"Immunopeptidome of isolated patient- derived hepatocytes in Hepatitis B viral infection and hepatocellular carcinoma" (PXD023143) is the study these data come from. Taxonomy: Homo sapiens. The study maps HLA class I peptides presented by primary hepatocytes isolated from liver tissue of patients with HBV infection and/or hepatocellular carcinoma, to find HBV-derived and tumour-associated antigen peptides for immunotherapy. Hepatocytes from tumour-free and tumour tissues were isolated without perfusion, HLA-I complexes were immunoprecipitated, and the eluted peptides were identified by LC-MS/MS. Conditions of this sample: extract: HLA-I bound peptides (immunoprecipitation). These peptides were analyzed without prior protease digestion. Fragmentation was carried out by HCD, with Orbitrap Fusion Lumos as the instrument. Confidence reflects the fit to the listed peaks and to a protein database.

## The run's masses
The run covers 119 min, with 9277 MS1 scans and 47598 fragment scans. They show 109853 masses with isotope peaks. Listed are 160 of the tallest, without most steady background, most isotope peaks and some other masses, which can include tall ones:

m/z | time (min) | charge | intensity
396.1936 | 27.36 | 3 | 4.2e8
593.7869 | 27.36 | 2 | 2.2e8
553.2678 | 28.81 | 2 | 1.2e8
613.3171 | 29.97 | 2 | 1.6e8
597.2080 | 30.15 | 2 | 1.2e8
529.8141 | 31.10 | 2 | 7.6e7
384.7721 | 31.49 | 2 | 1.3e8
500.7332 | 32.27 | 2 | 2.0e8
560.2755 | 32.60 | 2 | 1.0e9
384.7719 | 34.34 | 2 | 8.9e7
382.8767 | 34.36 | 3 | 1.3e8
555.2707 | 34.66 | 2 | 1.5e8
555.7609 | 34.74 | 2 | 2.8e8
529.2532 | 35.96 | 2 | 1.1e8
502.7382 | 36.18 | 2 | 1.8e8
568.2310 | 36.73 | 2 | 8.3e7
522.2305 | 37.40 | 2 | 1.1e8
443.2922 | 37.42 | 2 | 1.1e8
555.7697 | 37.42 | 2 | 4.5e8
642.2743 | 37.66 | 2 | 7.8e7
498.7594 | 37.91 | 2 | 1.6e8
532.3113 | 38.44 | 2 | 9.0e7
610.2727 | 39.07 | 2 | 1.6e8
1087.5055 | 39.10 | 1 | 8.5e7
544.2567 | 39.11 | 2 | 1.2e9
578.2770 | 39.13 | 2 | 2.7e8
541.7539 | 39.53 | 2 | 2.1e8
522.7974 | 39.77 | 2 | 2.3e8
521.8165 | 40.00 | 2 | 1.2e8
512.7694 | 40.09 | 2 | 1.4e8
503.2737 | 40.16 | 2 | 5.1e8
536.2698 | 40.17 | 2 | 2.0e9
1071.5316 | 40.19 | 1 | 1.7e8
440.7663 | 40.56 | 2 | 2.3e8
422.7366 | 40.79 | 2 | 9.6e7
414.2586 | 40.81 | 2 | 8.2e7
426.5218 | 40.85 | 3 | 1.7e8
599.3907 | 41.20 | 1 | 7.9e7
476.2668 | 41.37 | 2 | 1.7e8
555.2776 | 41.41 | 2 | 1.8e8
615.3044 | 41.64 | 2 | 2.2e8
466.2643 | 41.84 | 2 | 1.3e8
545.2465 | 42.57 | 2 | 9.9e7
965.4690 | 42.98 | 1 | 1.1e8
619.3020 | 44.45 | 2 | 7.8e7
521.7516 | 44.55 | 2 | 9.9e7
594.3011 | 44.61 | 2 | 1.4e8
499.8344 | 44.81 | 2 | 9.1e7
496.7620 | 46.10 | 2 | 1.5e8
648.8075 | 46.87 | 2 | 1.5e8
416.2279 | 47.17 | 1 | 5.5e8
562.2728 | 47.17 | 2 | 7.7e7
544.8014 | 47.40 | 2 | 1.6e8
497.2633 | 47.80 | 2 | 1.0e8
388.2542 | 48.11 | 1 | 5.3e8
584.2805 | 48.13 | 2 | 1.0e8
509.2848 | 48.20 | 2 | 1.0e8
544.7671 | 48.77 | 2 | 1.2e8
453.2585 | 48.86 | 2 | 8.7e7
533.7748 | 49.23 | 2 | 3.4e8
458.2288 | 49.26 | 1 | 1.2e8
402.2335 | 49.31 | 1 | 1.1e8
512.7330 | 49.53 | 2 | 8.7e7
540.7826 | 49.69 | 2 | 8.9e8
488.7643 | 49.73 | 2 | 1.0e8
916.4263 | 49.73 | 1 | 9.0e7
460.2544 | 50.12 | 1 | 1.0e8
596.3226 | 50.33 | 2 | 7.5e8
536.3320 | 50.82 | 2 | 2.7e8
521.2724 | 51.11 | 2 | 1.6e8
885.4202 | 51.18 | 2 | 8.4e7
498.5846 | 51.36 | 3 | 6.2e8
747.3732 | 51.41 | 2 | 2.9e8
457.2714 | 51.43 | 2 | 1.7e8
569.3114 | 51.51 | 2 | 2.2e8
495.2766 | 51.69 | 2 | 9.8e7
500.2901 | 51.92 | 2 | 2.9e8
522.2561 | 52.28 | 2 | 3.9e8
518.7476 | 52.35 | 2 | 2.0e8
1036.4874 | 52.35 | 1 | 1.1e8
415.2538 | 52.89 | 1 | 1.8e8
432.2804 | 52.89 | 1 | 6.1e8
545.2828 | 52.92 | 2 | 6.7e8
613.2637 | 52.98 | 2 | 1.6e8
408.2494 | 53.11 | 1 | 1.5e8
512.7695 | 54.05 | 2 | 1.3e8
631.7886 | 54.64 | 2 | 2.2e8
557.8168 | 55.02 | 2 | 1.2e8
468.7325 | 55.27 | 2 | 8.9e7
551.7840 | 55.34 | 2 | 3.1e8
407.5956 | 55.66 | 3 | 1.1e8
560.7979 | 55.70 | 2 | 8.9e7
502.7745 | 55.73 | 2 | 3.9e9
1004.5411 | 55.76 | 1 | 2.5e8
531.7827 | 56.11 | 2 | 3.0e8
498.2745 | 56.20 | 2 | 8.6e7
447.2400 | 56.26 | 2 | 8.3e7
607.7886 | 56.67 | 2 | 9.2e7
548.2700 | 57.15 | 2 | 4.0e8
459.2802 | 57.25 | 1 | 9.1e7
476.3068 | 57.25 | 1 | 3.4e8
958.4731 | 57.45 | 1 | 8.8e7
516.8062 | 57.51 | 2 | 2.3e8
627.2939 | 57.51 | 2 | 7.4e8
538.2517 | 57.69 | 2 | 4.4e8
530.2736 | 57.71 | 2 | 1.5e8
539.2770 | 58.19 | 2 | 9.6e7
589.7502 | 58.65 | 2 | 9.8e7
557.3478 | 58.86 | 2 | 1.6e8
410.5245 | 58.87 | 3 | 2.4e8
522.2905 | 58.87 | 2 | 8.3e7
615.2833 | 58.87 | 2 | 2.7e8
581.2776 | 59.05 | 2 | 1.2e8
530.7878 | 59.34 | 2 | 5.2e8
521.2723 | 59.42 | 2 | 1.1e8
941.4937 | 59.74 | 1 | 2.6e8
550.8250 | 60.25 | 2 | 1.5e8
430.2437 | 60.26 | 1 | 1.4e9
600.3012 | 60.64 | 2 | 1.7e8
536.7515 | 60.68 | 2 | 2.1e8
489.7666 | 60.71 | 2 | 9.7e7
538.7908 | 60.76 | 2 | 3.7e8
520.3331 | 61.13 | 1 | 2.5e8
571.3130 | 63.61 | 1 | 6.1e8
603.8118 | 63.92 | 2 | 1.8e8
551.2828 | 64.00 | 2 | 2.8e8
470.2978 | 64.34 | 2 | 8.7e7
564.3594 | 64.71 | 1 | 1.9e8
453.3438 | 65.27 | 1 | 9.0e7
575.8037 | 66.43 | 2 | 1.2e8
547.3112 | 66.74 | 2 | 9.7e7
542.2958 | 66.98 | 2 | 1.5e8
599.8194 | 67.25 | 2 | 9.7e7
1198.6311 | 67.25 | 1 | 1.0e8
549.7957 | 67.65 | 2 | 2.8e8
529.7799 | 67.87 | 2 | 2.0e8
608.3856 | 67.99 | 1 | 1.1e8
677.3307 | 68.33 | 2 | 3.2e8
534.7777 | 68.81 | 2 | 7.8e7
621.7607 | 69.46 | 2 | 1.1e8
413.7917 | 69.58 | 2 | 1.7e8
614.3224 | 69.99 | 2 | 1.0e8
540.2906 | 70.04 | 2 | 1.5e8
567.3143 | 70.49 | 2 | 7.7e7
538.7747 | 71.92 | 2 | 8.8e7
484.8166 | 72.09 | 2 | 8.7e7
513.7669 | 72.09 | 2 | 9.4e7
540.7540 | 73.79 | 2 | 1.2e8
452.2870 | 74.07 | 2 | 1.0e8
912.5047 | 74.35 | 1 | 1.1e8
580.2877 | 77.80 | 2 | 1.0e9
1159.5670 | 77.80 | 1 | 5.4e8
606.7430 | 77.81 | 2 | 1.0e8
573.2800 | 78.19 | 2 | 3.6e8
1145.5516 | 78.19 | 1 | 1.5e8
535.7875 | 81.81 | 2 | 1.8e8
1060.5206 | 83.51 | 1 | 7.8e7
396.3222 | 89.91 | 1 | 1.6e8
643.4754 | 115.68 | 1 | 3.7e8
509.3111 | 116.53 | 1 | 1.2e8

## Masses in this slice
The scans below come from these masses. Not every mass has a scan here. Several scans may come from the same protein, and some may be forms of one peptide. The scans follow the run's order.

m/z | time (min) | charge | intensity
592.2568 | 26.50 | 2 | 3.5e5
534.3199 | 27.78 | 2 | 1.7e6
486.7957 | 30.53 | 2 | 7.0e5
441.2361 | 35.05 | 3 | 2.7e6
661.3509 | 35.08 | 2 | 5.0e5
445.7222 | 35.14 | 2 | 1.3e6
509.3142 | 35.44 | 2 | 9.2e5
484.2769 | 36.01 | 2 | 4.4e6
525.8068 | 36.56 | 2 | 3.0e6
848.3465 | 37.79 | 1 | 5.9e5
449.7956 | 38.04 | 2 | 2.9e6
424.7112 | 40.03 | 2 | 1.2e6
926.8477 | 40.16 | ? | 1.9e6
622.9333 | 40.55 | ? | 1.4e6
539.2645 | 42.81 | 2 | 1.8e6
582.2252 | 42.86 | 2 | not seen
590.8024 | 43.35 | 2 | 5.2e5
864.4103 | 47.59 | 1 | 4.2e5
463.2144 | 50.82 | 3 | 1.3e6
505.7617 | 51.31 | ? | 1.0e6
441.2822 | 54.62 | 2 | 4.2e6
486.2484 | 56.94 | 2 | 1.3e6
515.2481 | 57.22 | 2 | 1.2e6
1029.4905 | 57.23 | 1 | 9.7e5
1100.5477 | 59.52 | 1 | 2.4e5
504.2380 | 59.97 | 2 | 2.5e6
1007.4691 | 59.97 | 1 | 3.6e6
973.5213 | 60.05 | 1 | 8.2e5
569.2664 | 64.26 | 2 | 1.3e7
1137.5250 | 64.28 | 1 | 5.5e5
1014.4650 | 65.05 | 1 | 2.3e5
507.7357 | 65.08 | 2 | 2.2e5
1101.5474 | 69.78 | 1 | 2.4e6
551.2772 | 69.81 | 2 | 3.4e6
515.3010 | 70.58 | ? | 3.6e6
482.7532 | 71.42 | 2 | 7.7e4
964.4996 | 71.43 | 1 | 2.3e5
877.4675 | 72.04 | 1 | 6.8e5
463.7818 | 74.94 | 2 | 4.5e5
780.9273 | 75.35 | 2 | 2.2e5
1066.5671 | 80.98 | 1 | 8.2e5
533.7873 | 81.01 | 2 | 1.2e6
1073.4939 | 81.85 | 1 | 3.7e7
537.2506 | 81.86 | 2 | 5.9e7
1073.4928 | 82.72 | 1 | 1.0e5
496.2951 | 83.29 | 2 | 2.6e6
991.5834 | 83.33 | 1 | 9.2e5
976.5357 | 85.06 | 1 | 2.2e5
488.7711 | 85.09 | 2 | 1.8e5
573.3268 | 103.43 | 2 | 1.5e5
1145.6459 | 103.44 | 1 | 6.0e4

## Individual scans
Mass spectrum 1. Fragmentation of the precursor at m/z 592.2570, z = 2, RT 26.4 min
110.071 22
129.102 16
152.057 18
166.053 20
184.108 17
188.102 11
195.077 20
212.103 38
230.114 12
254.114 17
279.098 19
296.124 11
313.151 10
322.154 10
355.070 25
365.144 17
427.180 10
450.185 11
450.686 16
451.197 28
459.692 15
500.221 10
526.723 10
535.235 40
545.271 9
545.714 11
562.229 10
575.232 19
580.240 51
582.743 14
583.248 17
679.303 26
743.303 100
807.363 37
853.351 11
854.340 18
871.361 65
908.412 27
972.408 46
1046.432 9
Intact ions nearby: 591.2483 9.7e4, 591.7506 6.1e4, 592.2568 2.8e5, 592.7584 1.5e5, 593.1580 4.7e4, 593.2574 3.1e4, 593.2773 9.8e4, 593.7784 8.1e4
Ion assignments: y5 743.303, y6 871.361, y4 580.240, y7 972.408, y8++ 535.235, b2 212.103, y6-CH4SO 807.363, y3 451.197, y7-CH4SO 908.412, y5-CH4SO 679.303, b2-NH3 195.077, y1 166.053, y6-NH3 854.340, prec-H2O++ 583.248, a2 184.108, internal TQ 230.114, b3-NH3 296.124, y6-H2O 853.351, b3 313.151, y4-H2O 562.229, y8-NH3++ 526.723, y6-H2O++ 427.180, y2 322.154
Potential peptides:
#1 NPTQYEERM[Oxidation] | confident, 99%
From: Integrin-linked kinase-associated serine/threonine phosphatase 2C (ILKAP, Q9H0C8)

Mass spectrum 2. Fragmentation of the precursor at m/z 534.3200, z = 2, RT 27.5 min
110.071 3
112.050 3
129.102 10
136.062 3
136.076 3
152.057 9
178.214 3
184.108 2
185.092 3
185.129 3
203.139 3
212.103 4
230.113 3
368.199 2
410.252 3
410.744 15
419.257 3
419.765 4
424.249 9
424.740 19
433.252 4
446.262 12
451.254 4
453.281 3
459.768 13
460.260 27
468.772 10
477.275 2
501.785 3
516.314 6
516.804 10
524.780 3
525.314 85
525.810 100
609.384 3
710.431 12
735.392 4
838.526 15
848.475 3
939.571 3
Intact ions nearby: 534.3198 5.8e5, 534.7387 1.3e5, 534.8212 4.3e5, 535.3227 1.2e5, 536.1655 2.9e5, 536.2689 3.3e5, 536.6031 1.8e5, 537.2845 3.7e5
Ion assignments: prec-NH3++ 525.810, prec-H2O++ 525.314, b8-NH3++ 460.260, b7-NH3++ 424.740, y7 838.526, b8-H2O++ 459.768, y6 710.431, b8++ 468.772, b7-H2O++ 424.249, b7++ 433.252, b2-H2O 212.103, b6-NH3 735.392, y7++ 419.765, y5 609.384, y8 939.571, b7-NH3 848.475, immonium H 110.071, y2 203.139, y4 453.281, y2-H2O 185.129, b2 230.113, b6-NH3++ 368.199
Potential peptides:
#1 QTKTRHLAL | confident, 99%
From: Structural maintenance of chromosomes protein 1A (SMC1A, Q14683)

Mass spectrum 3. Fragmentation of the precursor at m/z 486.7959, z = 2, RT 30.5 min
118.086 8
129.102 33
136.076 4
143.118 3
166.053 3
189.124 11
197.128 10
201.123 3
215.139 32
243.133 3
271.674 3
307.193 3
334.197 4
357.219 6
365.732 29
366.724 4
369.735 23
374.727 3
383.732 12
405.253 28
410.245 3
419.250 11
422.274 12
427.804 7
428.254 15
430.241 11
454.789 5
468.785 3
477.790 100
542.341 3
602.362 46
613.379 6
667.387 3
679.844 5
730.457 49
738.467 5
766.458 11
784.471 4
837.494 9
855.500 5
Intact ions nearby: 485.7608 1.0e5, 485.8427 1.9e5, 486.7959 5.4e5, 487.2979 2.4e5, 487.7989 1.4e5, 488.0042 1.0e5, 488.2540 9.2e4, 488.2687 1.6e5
Ion assignments: prec-H2O++ 477.790, y7 730.457, y6 602.362, a2 215.139, y7++ 365.732, b4 428.254, y8++ 422.274, b7-H2O++ 383.732, y2 189.124, b8-H2O++ 419.250, b7-H2O 766.458, b8-H2O 837.494, y1 118.086, y7-NH3++ 357.219, b8 855.500, b7 784.471, b6-H2O++ 334.197, b6-H2O 667.387, b2 243.133, internal TV 201.123
Potential peptides:
#1 EIKGRTVAV | confident, 99%
From: RNA-binding protein 28 (RBM28, Q9NW13)

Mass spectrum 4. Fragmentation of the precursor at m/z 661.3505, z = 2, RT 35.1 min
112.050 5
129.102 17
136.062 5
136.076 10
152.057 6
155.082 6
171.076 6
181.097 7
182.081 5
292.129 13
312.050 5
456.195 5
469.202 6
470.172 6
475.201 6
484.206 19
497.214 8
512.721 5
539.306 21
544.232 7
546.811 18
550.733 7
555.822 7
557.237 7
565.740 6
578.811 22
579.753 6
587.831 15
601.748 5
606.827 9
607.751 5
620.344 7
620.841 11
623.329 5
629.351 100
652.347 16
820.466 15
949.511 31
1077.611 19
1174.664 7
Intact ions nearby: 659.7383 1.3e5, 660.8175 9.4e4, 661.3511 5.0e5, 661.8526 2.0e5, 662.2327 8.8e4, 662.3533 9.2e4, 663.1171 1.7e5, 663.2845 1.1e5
Ion assignments: prec-CH4SO++ 629.351, y7 949.511, b9++ 578.811, y8++ 539.306, y8 1077.611, prec-H2O++ 652.347, y9++ 587.831, y6 820.466, b2-CH4SO 181.097, y9 1174.664
Potential peptides:
#1 M[Oxidation]PKEKRELQF | confident, 99%
From: Solute carrier organic anion transporter family member 2B1 (SLCO2B1, O94956)

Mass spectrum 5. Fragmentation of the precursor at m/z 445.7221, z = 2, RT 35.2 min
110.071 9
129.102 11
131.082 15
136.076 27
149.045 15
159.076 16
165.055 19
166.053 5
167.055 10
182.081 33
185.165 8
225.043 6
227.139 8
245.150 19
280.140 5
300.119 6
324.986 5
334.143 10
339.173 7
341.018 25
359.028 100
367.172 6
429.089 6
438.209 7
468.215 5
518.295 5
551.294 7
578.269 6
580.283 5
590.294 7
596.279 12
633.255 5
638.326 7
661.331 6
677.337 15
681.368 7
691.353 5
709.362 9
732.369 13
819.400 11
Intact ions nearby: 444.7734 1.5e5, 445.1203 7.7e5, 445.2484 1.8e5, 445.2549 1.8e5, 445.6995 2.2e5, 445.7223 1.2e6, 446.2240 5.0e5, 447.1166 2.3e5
Ion assignments: y1 182.081, immonium Y 136.076, b2 159.076, a2 131.082, y7 732.369, b7 596.279, y8 819.400, immonium H 110.071, b8 709.362, b5 438.209, y5 590.294, a8 681.368, b7-H2O 578.269, y6 661.331, internal SAAH 367.172, b8-H2O 691.353, internal AAH 280.140
Potential peptides:
#1 ASAAHTGLY | confident, 99%
From: Platelet-derived growth factor receptor alpha (PDGFRA, P16234)

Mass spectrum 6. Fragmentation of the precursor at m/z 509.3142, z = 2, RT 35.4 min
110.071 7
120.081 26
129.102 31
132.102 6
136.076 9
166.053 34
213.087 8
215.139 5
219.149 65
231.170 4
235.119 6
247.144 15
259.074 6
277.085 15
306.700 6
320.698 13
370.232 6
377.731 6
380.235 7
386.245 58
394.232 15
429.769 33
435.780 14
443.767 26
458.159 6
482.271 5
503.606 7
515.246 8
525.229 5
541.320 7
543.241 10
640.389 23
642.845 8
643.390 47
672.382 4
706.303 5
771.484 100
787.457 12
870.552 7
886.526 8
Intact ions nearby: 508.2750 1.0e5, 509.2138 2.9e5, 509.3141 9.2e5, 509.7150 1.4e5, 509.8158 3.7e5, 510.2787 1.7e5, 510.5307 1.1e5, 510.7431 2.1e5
Ion assignments: y7 771.484, a2 219.149, y7++ 386.245, y6 643.390, b8++ 443.767, immonium F 120.081, b7++ 394.232, b2 247.144, y8++ 435.780, b7 787.457, b8 886.526, y8 870.552, y1 132.102, y7-NH3++ 377.731, y2 231.170
Potential peptides:
#1 FVKGRQAVL | confident, 99%
From: Winged helix repair factor 1 (WHR1, P49842)

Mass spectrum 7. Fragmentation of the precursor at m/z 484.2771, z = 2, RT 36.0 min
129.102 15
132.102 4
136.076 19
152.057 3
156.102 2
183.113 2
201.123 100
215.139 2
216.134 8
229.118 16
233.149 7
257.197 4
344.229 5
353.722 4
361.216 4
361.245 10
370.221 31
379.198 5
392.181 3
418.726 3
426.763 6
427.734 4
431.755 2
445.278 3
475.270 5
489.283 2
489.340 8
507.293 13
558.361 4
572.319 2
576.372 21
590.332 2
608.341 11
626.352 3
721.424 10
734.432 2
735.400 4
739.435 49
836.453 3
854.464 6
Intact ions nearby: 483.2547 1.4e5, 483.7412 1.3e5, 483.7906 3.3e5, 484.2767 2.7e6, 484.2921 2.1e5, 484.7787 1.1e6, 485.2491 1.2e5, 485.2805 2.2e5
Ion assignments: a2 201.123, y6 739.435, y6++ 370.221, y5 576.372, immonium Y 136.076, b2 229.118, internal YSKK 507.293, y3 361.245, y6-H2O 721.424, y4 489.340, internal SK 216.134, y2 233.149, y7++ 426.763, prec-H2O++ 475.270, internal SKK 344.229, internal YSK 379.198, internal KK 257.197, y1 132.102, b6 735.400, y6-H2O++ 361.216, y5-H2O 558.361, internal SKKT 445.278, b3 392.181, b7++ 418.726, b7 836.453, y2-H2O 215.139
Potential peptides:
#1 DIYSKKTL | confident, 99%
From: SWI/SNF complex subunit SMARCC1 (SMARCC1, Q92922)

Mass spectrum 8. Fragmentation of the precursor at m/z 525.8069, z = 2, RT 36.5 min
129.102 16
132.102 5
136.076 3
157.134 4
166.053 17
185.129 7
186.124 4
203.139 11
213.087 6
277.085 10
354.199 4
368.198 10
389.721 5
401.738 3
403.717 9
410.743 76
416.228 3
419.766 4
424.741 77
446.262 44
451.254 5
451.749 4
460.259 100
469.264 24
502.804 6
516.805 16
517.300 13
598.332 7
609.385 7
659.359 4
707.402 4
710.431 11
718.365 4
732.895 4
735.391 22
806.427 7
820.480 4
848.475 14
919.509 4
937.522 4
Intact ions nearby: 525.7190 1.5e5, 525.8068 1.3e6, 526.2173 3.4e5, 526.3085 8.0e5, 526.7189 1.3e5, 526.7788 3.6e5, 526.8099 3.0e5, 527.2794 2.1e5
Compared with scan 2, the neutral mass is about 17.03 Da lighter. Shared peaks include that scan's y2, y5, y6 and y7++. Moved by the same mass, divided by the ion's charge: that scan's b2 to 213.087, b7++ to 424.741, b8++ to 460.259.
Ion assignments: b8++ 460.259, b7++ 424.741, b6 735.391, prec-H2O++ 516.805, b7 848.475, y6 710.431, y2 203.139, b6++ 368.198, y5 609.385, b5 598.332, y2-H2O 185.129, b2 213.087, b8-H2O++ 451.254, y1 132.102, b8-NH3++ 451.749, b8 919.509, b6-NH3 718.365, y7++ 419.766, a7 820.480, b7-NH3++ 416.228
Potential peptides:
#1 [Gln->pyro-Glu]-QTKTRHLAL | confident, 99%
From: Structural maintenance of chromosomes protein 1A (SMC1A, Q14683)

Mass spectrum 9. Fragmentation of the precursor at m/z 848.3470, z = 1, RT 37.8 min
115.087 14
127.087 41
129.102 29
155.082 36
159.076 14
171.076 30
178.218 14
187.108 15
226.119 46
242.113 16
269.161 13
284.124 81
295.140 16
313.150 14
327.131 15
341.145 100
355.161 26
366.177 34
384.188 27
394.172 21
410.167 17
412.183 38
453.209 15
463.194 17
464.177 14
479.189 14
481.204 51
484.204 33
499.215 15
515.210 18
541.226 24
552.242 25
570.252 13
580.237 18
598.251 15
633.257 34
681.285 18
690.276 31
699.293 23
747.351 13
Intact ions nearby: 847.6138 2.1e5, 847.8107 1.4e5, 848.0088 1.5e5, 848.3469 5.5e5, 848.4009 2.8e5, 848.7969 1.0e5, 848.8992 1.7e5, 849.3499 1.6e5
Ion assignments: internal GPAD 341.145, internal PAD 284.124, b6-H2O 481.204, internal AGP 226.119, y6 633.257, b5-H2O 366.177, internal PADAE 484.204, y7 690.276, b5 384.188, internal PADA 355.161, b7-H2O 552.242, b8 699.293, b8-H2O 681.285, b4-H2O 295.140, b6 499.215, b4 313.150, b2 159.076, b7 570.252
Potential peptides:
#1 SAGPADAEM | confident, 98%
From: SWI/SNF-related matrix-associated actin-dependent regulator of chromatin subfamily A member 5 (SMARCA5, O60264)

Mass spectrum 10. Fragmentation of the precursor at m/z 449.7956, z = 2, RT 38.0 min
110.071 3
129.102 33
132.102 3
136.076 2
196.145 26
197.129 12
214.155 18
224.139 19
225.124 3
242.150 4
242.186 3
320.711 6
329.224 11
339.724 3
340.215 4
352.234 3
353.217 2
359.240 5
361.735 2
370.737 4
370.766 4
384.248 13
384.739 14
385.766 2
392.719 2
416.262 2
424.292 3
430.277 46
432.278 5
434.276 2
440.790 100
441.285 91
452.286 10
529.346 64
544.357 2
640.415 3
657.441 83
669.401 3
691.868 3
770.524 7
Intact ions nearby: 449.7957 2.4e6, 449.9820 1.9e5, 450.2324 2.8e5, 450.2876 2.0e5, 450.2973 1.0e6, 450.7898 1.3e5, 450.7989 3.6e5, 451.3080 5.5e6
Ion assignments: prec-H2O++ 440.790, prec-NH3++ 441.285, y6 657.441, y5 529.346, y4 430.277, b2-H2O 224.139, a2 214.155, b7++ 384.248, y6++ 329.224, b4-NH3 452.286, y7 770.524, y6-NH3++ 320.711, y3 359.240, b2 242.150, b6-NH3++ 340.215, b3-H2O 352.234, y1 132.102, y6-NH3 640.415, internal LK 242.186, b2-NH3 225.124, b6-H2O++ 339.724, y7++ 385.766, b3-NH3 353.217
Potential peptides:
#1 QLKVARAL | confident, 99%
From: Cytochrome P450 4A22 (CYP4A22, Q5TCH4)

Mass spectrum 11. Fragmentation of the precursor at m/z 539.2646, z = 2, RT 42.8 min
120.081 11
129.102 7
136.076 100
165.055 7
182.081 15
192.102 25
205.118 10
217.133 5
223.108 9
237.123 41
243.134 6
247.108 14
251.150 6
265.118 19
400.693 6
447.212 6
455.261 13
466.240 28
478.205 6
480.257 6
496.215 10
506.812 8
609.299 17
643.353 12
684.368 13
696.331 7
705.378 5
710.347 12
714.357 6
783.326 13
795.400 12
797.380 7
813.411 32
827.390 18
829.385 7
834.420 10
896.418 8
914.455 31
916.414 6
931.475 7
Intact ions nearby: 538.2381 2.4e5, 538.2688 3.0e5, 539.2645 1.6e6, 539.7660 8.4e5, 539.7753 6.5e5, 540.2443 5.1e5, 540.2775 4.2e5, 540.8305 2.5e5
Ion assignments: immonium Y 136.076, a2 237.123, y7 813.411, y8 914.455, internal QHLS 466.240, b2 265.118, b2-H2O 247.108, y4 455.261, y6 684.368, y7-H2O 795.400, y2 205.118, internal ETQH 496.215, internal TQHL 480.257, internal HL 251.150
Potential peptides:
#1 YTETQHLSV | confident, 99%
From: Solute carrier organic anion transporter family member 2B1 (SLCO2B1, O94956)

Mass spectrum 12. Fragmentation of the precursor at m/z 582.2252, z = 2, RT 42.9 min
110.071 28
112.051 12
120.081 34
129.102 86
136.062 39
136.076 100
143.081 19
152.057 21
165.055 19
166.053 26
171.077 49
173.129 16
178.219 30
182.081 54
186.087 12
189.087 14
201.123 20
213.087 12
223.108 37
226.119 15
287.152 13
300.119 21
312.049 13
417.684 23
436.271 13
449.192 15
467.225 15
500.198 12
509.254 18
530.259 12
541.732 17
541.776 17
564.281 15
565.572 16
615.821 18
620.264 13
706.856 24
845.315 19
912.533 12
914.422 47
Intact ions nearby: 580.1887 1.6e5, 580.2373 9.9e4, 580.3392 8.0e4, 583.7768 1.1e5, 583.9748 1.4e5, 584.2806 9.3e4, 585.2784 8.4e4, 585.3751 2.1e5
Ion assignments: none made
Potential peptides: unknown

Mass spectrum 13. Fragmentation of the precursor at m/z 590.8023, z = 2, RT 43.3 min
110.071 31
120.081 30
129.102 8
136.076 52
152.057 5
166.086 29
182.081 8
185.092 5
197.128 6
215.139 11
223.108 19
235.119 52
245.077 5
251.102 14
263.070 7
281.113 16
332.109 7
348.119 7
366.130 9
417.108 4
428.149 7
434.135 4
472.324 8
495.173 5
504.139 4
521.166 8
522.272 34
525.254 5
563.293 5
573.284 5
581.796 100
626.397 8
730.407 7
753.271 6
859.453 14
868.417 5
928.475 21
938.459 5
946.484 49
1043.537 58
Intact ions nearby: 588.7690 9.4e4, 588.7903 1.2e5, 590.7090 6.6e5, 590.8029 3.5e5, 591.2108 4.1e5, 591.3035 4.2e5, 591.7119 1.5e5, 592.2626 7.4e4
Ion assignments: prec-H2O++ 581.796, y9 1043.537, b2 235.119, y8 946.484, y9++ 522.272, immonium H 110.071, y8-H2O 928.475, y7 859.453, y4 472.324, y6 730.407, b9++ 525.254, internal PS 185.092
Potential peptides:
#1 HPSEEELRAL | confident, 99%
From: Transmembrane protein 161A (TMEM161A, Q9NX61)
Likely also present: YSDESGNM[Oxidation]DF (2+), giving y1 166.086, b2 251.102, y2 281.113, b3 366.130, y3 428.149, b4 495.173, b7 753.271

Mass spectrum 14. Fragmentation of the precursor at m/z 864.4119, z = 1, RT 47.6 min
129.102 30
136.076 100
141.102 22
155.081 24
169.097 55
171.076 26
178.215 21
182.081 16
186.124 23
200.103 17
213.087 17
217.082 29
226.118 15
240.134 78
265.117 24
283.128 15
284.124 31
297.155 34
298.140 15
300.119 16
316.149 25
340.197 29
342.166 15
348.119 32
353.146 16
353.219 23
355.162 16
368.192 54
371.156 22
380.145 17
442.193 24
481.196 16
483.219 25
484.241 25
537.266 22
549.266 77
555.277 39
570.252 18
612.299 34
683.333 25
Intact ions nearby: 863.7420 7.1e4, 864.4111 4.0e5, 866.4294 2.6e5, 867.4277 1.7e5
Ion assignments: immonium Y 136.076, internal PAA 240.134, y6 549.266, internal PAAGA 368.192, b6 555.277, b7 612.299, internal PAAG 297.155, internal DPA 284.124, b8 683.333, b5 484.241, b3 316.149, internal SDPA 371.156, b6-H2O 537.266, internal AAG 200.103, internal SDP 300.119, internal DPAA 355.162, y1 182.081
Potential peptides:
#1 LSDPAAGAY | confident, 99%
From: Protein timeless homolog (TIMELESS, Q9UNS1)

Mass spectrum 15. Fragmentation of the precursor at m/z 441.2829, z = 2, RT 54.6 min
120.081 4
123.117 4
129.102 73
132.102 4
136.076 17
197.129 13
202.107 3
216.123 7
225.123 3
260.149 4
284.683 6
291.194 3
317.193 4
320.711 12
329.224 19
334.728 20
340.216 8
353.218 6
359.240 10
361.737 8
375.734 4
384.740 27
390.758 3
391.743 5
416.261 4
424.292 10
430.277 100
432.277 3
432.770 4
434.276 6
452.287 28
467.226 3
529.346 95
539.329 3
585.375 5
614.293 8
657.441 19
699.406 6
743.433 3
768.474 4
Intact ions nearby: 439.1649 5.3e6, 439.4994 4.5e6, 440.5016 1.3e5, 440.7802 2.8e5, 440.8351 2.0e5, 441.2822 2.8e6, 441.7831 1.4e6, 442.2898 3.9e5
Compared with scan 10, the neutral mass is about 17.03 Da lighter. Shared peaks include scan 10's y1, y3, y4, y5, y6 and y6++. Moved by the same mass, divided by the ion's charge: that scan's b2 to 225.123, b7++ to 375.734.
Ion assignments: y4 430.277, y5 529.346, b4 452.287, y6++ 329.224, y6 657.441, a2 197.129, y6-NH3++ 320.711, y3 359.240, a4 424.292, b6++ 340.216, b4-H2O 434.276, b3 353.218, y1 132.102, prec-NH3++ 432.770, b7++ 375.734, b2 225.123, prec-H2O++ 432.277
Potential peptides:
#1 [Gln->pyro-Glu]-QLKVARAL | confident, 99%
From: Cytochrome P450 4A22 (CYP4A22, Q5TCH4)

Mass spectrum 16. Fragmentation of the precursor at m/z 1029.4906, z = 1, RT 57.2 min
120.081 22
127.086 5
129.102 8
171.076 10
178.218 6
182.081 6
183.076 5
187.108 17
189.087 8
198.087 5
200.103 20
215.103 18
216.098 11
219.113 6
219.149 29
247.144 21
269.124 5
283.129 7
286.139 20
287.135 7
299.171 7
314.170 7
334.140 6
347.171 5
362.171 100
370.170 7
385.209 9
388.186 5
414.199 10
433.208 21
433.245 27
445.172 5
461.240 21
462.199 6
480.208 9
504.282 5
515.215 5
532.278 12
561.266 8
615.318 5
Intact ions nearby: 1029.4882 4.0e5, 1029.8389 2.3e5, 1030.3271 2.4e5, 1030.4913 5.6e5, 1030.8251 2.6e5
Ion assignments: b3 362.171, a2 219.149, a4 433.245, immonium F 120.081, b2 247.144, b4 461.240, internal AQ 200.103, internal DVA 286.139, internal VD 215.103, internal VD-CO 187.108, b5 532.278, internal QS 216.098, internal DVAQ 414.199, internal ST-H2O 171.076, y4-H2O 480.208, internal VDVA 385.209, internal ST 189.087, internal AQS 287.135, internal VAQ 299.171, internal VDV 314.170, y2 283.129, y1 182.081, internal QS-H2O 198.087, internal AQST 388.186, internal AQS-H2O 269.124, a5 504.282
Potential peptides:
#1 FVDVAQSTY | confident, 99%
From: SEC14 domain and spectrin repeat-containing protein 1 (SESTD1, Q86VW0)

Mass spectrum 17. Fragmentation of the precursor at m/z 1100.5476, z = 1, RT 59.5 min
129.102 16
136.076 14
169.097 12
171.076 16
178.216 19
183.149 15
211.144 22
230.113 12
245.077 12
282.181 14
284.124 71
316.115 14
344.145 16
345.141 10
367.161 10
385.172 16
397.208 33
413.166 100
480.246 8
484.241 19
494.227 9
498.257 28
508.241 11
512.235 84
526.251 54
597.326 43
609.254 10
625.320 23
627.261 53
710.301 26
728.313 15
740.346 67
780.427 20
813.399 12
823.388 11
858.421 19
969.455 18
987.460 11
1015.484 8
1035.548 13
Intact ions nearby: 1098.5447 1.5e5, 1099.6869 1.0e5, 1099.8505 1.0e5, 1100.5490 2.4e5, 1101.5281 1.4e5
Ion assignments: b4 413.166, b5 512.235, b3 284.124, b6 627.261, b7-H2O 710.301, a5 484.241, b9 969.455, a4 385.172, internal DEV 344.145, b7 728.313, internal ADE 316.115, b2 169.097, internal DE 245.077, internal TQ 230.113, b6-H2O 609.254, internal DTQ 345.141, b5-H2O 494.227
Potential peptides:
#1 PADEVDTQLL | leaning, 70%
#2 LPADEVDTQL | doubtful, 20%
Different peptides fit this precursor.

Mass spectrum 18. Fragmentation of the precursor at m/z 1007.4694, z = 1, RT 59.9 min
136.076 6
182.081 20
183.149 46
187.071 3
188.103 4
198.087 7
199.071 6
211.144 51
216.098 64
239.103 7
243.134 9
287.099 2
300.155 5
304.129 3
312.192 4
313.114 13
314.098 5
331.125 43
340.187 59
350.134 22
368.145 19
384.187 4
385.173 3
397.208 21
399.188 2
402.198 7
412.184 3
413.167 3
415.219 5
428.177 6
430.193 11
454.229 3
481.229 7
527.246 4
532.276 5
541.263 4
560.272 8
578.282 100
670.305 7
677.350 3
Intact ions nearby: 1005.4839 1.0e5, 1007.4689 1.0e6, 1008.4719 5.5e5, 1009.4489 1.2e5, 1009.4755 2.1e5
Ion assignments: y5 578.282, b2 216.098, internal PLE 340.187, internal PL 211.144, internal PL-CO 183.149, b3 331.125, y3-H2O 350.134, internal PLEG 397.208, y1 182.081, y3 368.145, b4 430.193, internal LE 243.134, y5-H2O 560.272, a4 402.198, y4 481.229, y2 239.103, immonium Y 136.076, internal LEG 300.155, a2 188.103, b5 527.246, internal EG 187.071, y6 677.350, b4-H2O 412.184, b4-NH3 413.167
Potential peptides:
#1 NTDVPLEGY | confident, 99%
From: Phosphatidylinositol 3,4,5-trisphosphate-dependent Rac exchanger 2 protein (PREX2, Q70Z35)

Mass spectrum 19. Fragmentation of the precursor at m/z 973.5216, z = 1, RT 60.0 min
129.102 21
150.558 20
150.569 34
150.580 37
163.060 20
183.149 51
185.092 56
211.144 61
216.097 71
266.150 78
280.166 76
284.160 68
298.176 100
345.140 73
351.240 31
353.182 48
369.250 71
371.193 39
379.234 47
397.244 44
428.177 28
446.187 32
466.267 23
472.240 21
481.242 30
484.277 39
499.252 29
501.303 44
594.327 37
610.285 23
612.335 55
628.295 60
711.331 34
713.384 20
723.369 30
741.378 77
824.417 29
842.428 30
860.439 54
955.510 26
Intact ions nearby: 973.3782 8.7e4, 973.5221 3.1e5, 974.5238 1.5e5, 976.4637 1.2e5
Ion assignments: b3 298.176, internal PSV-H2O 266.150, b7 741.378, internal SQE 345.140, internal SQ 216.097, a4 369.250, internal PSV 284.160, b2 211.144, internal PSVSQE 628.295, internal PS 185.092, b6 612.335, y8 860.439, a2 183.149, b4-H2O 379.234, b4 397.244, b5 484.277, internal PSVS 371.193, b6-H2O 594.327, internal SQET 446.187, b7-H2O 723.369, b8 842.428, internal PSVSQ 499.252, b8-H2O 824.417, prec-H2O 955.510, b5-H2O 466.267, y4-H2O 472.240, a7 713.384
Potential peptides:
#1 LPSVSQETL | confident, 99%
From: Protein IWS1 homolog (IWS1, Q96ST2)

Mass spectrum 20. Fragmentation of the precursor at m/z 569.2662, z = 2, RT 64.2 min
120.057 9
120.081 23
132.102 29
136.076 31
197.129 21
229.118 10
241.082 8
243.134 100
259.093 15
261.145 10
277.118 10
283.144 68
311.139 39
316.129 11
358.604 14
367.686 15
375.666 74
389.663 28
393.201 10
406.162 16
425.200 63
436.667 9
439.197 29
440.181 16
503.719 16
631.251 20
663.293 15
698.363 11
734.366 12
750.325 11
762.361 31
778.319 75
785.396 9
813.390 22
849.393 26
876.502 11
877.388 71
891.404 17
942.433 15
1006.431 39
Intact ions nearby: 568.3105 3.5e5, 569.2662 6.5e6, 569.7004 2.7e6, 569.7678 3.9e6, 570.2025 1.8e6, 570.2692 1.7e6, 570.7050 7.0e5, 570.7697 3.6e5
Ion assignments: y2-H2O 243.134, b6 778.319, b7 877.388, b8 1006.431, internal PDRM[Oxidation]FV 762.361, b7++ 439.197, y1 132.102, b6++ 389.663, a7 849.393, immonium F 120.081, b7-CH4SO 813.390, b5 631.251, b8++ 503.719, internal PDRM[Oxidation]F 663.293, b8-CH4SO 942.433, a6 750.325, b5++ 316.129, internal VE 229.118, y2 261.145
Potential peptides:
#1 DPDRM[Oxidation]FVEL | confident, 99%
From: DDB1- and CUL4-associated factor 1 (DCAF1, Q9Y4B6)

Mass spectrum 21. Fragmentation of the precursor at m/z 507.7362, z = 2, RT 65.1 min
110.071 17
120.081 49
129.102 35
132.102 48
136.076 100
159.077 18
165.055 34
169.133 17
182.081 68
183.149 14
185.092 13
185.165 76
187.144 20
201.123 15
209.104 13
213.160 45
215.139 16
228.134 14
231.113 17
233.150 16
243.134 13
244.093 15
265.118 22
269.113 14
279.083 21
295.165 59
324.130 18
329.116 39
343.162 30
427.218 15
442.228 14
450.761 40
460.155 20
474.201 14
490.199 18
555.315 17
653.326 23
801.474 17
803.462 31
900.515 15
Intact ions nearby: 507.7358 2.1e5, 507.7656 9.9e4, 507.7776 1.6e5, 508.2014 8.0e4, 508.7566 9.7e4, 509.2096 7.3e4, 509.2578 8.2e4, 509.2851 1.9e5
Ion assignments: immonium Y 136.076, a2 185.165, y1 182.081, b2 213.160, y2 329.116, internal DGAV 343.162, y2-CH4SO 265.118, y3 460.155, b6 555.315, internal DGA 244.093, internal GAV 228.134
Potential peptides:
#1 VLDGAVMM[Oxidation]Y | confident, 98%
From: E3 ubiquitin-protein ligase RNF123 (RNF123, Q5XPI4)

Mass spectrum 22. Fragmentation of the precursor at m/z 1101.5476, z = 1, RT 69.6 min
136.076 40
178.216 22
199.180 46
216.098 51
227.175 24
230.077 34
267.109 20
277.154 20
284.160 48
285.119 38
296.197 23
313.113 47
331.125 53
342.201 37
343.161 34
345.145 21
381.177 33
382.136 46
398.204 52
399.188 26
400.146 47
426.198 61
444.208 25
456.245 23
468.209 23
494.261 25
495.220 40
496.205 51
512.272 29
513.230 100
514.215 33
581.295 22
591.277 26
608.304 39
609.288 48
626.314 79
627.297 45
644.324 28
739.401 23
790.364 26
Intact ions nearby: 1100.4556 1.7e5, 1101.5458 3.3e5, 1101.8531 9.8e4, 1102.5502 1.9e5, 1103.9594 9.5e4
Ion assignments: b6-H2O 626.314, internal DNT 331.125, internal DNT-H2O 313.113, a2 199.180, b6-NH3 627.297, immonium Y 136.076, b3 342.201, internal LDN 343.161, b6 644.324, internal LDNT 444.208, b2 227.175, b7-H2O 739.401, b4 456.245, y2 345.145
Potential peptides:
#1 ILDNTSLYY | fairly confident, 90%
From: PH and SEC7 domain-containing protein 3 (PSD3, Q9NYI0)

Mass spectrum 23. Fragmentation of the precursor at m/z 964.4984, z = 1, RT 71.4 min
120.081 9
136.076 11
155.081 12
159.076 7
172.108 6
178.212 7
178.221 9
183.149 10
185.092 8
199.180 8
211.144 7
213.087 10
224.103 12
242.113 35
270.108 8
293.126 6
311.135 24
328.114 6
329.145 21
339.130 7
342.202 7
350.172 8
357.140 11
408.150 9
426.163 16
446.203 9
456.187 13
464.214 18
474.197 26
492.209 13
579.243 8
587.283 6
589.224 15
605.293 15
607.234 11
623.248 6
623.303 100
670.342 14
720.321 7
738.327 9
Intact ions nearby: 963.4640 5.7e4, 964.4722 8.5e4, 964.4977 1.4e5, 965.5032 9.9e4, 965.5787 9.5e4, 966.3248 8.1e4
Ion assignments: y6 623.303, internal PGS 242.113, internal PGSS 329.145, y6-H2O 605.293, b7 670.342, internal PGSSY 492.209, internal PGS-H2O 224.103, immonium Y 136.076, internal DPGS 357.140, y7 738.327, a2 199.180, internal DPG 270.108, b3 342.202, y7-H2O 720.321
Potential peptides:
#1 LLDPGSSYL | fairly confident, 90%
#2 PGSYSIEVL | doubtful, 5%
Different peptides fit this precursor.
From: PRKC apoptosis WT1 regulator protein (PAWR, Q96IZ0)

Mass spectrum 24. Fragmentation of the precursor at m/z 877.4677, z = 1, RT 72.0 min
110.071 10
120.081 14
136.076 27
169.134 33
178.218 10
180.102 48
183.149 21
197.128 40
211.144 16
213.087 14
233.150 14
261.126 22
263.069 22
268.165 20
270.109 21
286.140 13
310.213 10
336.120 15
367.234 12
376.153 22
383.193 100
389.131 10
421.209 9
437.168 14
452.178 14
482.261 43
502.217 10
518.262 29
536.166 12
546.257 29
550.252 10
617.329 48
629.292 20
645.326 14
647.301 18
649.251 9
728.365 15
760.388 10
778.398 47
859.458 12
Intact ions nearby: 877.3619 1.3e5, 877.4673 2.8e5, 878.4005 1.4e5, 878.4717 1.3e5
Ion assignments: internal PLGD 383.193, a6 617.329, y7 778.398, b5 482.261, b2 197.128, a2 169.134, internal PLGDY 546.257, immonium Y 136.076, internal PLG 268.165, internal PLGDYT 647.301, b7-H2O 728.365, internal GDY 336.120, b6 645.326, internal GDYT 437.168, y2 233.150, internal LGD 286.140, prec-H2O 859.458, b4 367.234, y5-H2O 550.252, b3 310.213, y7-H2O 760.388
Potential peptides:
#1 VPLGDYTL | confident, 99%
From: Glutathione hydrolase 5 proenzyme (GGT5, P36269)

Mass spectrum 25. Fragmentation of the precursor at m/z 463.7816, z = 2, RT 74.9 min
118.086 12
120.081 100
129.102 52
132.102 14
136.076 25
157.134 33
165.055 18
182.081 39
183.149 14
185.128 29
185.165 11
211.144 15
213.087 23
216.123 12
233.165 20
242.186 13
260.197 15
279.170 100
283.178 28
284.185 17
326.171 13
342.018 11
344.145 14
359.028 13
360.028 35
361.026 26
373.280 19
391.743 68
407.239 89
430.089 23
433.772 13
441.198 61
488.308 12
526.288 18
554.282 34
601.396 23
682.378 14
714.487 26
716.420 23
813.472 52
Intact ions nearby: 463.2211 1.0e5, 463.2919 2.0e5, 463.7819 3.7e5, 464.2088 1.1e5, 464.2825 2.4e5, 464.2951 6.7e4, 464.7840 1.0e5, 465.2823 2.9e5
Ion assignments: y7++ 407.239, internal PDID 441.198, y7 813.472, b5 554.282, y5 601.396, y6 716.420, y3 373.280, a5 526.288, b2 211.144, y2 260.197, y1 132.102, a2 183.149, internal PDIDLK 682.378, internal DID 344.145, y2-H2O 242.186, b3 326.171, y4 488.308
Potential peptides:
#1 IPDIDLKL | confident, 99%
From: SWI/SNF complex subunit SMARCC1 (SMARCC1, Q92922)

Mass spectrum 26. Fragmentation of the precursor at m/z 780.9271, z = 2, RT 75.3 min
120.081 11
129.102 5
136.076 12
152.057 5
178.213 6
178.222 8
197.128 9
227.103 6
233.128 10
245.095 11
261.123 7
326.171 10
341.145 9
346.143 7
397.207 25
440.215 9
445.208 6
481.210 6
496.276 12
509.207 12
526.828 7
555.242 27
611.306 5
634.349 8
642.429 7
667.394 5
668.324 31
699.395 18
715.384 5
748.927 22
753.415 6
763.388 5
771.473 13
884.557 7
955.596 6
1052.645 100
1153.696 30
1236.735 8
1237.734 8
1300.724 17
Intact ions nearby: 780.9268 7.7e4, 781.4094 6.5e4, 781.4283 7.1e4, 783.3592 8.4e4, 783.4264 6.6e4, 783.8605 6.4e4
Ion assignments: y9 1052.645, y10 1153.696, prec-CH4SO++ 748.927, y12++ 699.395, y11 1300.724, y6 771.473, immonium Y 136.076, b4 509.207, internal PM[Oxidation] 245.095, a2 233.128, y11-CH4SO isotope 1237.734, y11-CH4SO 1236.735, y7 884.557, internal PM[Oxidation]T 346.143, y5 642.429, b2 261.123, y9++ 526.828, y8 955.596, a4 481.210, b4-CH4SO 445.208, y12-CH4SO++ 667.394, b12++ 715.384
Potential peptides:
#1 YPM[Oxidation]TPAIEQRLIL | confident, 99%
From: DDB1- and CUL4-associated factor 1 (DCAF1, Q9Y4B6)

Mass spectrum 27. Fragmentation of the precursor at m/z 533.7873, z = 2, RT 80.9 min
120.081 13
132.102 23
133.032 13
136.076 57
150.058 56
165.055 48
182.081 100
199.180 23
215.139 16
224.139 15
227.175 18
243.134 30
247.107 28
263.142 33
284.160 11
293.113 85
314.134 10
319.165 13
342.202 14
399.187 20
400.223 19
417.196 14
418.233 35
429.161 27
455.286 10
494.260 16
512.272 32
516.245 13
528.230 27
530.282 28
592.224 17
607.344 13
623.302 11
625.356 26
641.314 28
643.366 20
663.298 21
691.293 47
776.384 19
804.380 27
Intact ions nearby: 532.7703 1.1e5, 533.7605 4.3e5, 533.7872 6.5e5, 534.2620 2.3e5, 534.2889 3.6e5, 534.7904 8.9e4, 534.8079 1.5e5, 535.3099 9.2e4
Ion assignments: y1 182.081, y2-H2O 293.113, immonium Y 136.076, b5-H2O 512.272, b5 530.282, b6-H2O 625.356, a2 199.180, b6 643.366, b2 227.175, internal LDST 417.196, b3 342.202
Potential peptides:
#1 LLDSTILEY | confident, 99%
From: WD repeat-containing and planar cell polarity effector protein fritz homolog (WDPCP, O95876)

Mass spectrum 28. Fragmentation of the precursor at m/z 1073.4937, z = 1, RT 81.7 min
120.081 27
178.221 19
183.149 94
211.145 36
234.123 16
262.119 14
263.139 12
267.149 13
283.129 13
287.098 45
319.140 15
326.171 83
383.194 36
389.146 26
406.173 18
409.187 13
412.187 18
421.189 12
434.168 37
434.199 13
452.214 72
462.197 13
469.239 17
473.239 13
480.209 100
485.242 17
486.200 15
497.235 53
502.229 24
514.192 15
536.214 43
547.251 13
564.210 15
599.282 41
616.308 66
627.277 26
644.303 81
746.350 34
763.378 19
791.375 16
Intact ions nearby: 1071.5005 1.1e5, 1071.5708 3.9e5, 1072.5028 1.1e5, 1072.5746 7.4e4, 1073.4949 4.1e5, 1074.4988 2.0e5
Ion assignments: b5-NH3 480.209, a2 183.149, b3 326.171, b6 644.303, a6 616.308, b5 497.235, internal DGN 287.098, internal DGNF 434.168, b2 211.145, b4 383.194, immonium F 120.081, b6-NH3 627.277, a7 763.378, y3-H2O 412.187, a5 469.239, b7 791.375, internal NF-CO 234.123, internal GNF 319.140, internal NF 262.119, y2 283.129, internal NFF 409.187
Potential peptides:
#1 PIDGNFFTY | confident, 99%
From: Aldehyde dehydrogenase 1A1 (ALDH1A1, P00352)

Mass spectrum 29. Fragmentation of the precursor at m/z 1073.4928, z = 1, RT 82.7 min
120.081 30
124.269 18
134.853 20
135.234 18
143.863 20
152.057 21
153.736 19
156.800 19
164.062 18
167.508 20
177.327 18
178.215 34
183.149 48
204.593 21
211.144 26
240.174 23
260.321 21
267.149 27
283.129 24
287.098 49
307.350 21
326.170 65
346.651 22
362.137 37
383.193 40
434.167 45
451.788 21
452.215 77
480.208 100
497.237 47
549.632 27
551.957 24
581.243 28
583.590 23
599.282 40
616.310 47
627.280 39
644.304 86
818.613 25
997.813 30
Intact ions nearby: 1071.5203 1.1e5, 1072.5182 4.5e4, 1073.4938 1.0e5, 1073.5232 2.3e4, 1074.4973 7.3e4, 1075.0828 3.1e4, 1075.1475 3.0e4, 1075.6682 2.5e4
Same precursor as scan 28. Recurring here: that scan's b2, b3, b4, b5, b6 and y2.
Ion assignments: b5-NH3 480.208, b6 644.304, b3 326.170, internal DGN 287.098, a2 183.149, b5 497.237, a6 616.310, internal DGNF 434.167, b4 383.193, b6-NH3 627.280, immonium F 120.081, b2 211.144, y2 283.129
Potential peptides:
#1 PIDGNFFTY | confident, 99%
From: Aldehyde dehydrogenase 1A1 (ALDH1A1, P00352)

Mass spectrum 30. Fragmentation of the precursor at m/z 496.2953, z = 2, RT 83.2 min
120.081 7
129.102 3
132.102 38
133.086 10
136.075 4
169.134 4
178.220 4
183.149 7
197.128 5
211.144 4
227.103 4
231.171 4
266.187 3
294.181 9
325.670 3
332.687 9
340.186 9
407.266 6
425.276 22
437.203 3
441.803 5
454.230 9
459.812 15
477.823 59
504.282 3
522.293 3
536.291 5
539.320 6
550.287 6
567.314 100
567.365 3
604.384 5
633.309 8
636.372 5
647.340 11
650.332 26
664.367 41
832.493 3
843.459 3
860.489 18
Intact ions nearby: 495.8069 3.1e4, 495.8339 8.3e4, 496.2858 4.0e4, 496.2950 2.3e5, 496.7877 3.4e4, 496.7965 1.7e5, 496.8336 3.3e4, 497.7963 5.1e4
Ion assignments: b5 567.314, b6 664.367, y1 132.102, y4 425.276, b8 860.489, b6-NH3 647.340, internal PELN 454.230, b3 340.186, internal PPV 294.181, a2 183.149, b5-NH3 550.287, y4-H2O 407.266, y5 539.320, a6 636.372, internal PV 197.128, y2 231.171, b2 211.144, internal PE 227.103, internal PV-CO 169.134, a8 832.493, b8-NH3 843.459, y5-NH3 522.293
Potential peptides:
#1 LPELNPPVL | confident, 98%
From: G patch domain-containing protein 3 (GPATCH3, Q96I76)

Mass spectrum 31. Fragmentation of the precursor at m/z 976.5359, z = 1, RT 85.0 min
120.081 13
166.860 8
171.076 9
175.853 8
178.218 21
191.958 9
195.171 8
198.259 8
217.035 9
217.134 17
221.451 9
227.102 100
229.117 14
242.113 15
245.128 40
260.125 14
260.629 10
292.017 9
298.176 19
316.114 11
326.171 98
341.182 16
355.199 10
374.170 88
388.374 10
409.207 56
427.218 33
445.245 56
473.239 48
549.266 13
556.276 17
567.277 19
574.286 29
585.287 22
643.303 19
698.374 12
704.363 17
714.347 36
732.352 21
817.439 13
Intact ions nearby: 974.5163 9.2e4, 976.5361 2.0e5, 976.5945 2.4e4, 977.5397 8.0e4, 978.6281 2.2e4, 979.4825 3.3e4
Ion assignments: internal PEV 326.171, b3 374.170, a4 445.245, b4 473.239, b2 245.128, b7-H2O 714.347, internal PEVT 427.218, b5 574.286, internal PEVTSA 585.287, b7 732.352, b6-H2O 643.303, a7 704.363, b5-H2O 556.276, a2 217.134, internal TSA-H2O 242.113, internal TSA 260.125, immonium F 120.081
Potential peptides:
#1 FPEVTSALL | confident, 98%
From: Zinc finger and BTB domain-containing protein 22 (ZBTB22, O15209)

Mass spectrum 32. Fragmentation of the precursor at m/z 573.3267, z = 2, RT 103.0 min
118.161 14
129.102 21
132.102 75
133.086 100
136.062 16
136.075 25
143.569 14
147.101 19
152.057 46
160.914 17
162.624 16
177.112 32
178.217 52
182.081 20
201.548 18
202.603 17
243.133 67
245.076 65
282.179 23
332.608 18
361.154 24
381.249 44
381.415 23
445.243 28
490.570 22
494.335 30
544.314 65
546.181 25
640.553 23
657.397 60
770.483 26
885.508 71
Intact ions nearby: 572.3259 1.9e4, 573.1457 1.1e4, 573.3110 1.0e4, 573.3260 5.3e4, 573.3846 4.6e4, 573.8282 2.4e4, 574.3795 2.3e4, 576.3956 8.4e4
Ion assignments: y1 132.102, b8 885.508, y2-H2O 243.133, b5 544.314, b6 657.397, internal PIAV 381.249, internal PIAVL 494.335, b4 445.243, b7 770.483, immonium Y 136.075, internal PIA 282.179
Potential peptides:
#1 YPIAVLIDEL | confident, 99%
From: Serine/threonine-protein phosphatase 2A 65 kDa regulatory subunit A alpha isoform (PPP2R1A, P30153) (or a close relative)

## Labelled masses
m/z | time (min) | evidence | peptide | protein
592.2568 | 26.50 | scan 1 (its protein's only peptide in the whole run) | NPTQYEERM[Oxidation] | ILKAP (rests on one peptide)
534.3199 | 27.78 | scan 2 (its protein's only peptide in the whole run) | QTKTRHLAL | SMC1A (rests on one peptide)
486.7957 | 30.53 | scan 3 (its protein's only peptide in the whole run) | EIKGRTVAV | RBM28 (rests on one peptide)
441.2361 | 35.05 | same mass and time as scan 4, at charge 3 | M[Oxidation]PKEKRELQF | SLCO2B1
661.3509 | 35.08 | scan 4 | M[Oxidation]PKEKRELQF | SLCO2B1
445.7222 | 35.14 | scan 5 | ASAAHTGLY | PDGFRA
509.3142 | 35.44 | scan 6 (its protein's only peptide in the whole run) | FVKGRQAVL | WHR1 (rests on one peptide)
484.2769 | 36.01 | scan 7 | DIYSKKTL | SMARCC1
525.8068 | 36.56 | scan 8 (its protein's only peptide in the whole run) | [Gln->pyro-Glu]-QTKTRHLAL | SMC1A (rests on one peptide)
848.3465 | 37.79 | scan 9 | SAGPADAEM | SMARCA5
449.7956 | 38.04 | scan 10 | QLKVARAL | CYP4A22
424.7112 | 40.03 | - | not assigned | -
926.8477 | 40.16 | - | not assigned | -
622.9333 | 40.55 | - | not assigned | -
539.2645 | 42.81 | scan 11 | YTETQHLSV | SLCO2B1
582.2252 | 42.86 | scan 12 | not assigned | -
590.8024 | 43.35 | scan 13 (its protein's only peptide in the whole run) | HPSEEELRAL | TMEM161A (rests on one peptide)
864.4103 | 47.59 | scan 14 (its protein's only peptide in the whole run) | LSDPAAGAY | TIMELESS (rests on one peptide)
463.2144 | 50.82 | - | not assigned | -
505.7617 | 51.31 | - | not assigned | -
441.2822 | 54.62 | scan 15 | [Gln->pyro-Glu]-QLKVARAL | CYP4A22
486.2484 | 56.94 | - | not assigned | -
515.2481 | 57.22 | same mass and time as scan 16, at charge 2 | FVDVAQSTY | SESTD1
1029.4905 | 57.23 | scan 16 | FVDVAQSTY | SESTD1
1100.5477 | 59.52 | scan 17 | PADEVDTQLL (uncertain) | -
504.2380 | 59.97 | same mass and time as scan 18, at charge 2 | NTDVPLEGY | PREX2
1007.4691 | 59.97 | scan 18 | NTDVPLEGY | PREX2
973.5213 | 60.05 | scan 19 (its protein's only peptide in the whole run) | LPSVSQETL | IWS1 (rests on one peptide)
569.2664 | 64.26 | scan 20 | DPDRM[Oxidation]FVEL | DCAF1
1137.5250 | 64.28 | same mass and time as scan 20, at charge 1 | DPDRM[Oxidation]FVEL | DCAF1
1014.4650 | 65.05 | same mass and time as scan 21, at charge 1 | VLDGAVMM[Oxidation]Y | RNF123
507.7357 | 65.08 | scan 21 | VLDGAVMM[Oxidation]Y | RNF123
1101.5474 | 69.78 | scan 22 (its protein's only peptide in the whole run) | ILDNTSLYY | PSD3 (rests on one peptide)
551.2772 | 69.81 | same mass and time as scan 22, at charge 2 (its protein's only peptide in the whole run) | ILDNTSLYY | PSD3 (rests on one peptide)
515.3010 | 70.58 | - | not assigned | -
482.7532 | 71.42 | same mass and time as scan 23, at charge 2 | LLDPGSSYL | PAWR
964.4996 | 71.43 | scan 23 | LLDPGSSYL | PAWR
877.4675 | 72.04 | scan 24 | VPLGDYTL | GGT5
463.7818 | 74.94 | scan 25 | IPDIDLKL | SMARCC1
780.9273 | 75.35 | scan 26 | YPM[Oxidation]TPAIEQRLIL | DCAF1
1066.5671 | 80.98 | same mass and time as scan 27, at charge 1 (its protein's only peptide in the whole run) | LLDSTILEY | WDPCP (rests on one peptide)
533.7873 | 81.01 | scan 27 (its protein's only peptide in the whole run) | LLDSTILEY | WDPCP (rests on one peptide)
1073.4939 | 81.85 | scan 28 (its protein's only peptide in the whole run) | PIDGNFFTY | ALDH1A1 (rests on one peptide)
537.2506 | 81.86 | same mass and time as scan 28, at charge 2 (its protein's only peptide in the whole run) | PIDGNFFTY | ALDH1A1 (rests on one peptide)
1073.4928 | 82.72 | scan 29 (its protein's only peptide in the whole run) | PIDGNFFTY | ALDH1A1 (rests on one peptide)
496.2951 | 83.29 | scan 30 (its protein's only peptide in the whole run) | LPELNPPVL | GPATCH3 (rests on one peptide)
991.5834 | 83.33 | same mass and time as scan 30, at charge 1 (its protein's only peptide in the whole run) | LPELNPPVL | GPATCH3 (rests on one peptide)
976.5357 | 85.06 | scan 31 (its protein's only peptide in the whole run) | FPEVTSALL | ZBTB22 (rests on one peptide)
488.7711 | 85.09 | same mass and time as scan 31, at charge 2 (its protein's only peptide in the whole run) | FPEVTSALL | ZBTB22 (rests on one peptide)
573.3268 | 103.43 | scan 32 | YPIAVLIDEL | PPP2R1A (or a close relative)
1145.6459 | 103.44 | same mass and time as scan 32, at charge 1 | YPIAVLIDEL | PPP2R1A (or a close relative)

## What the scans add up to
- Scans 4 and 11: 2 peptides of Solute carrier organic anion transporter family member 2B1 (SLCO2B1, O94956). These scans cover residues 180-188 and 301-310 of its 709 residues.
- Scans 7 and 25: 2 peptides of SWI/SNF complex subunit SMARCC1 (SMARCC1, Q92922). These scans cover residues 173-180 and 604-611 of its 1105 residues.
- Scans 20 and 26: 2 peptides of DDB1- and CUL4-associated factor 1 (DCAF1, Q9Y4B6). These scans cover residues 291-299 and 319-331 of its 1507 residues.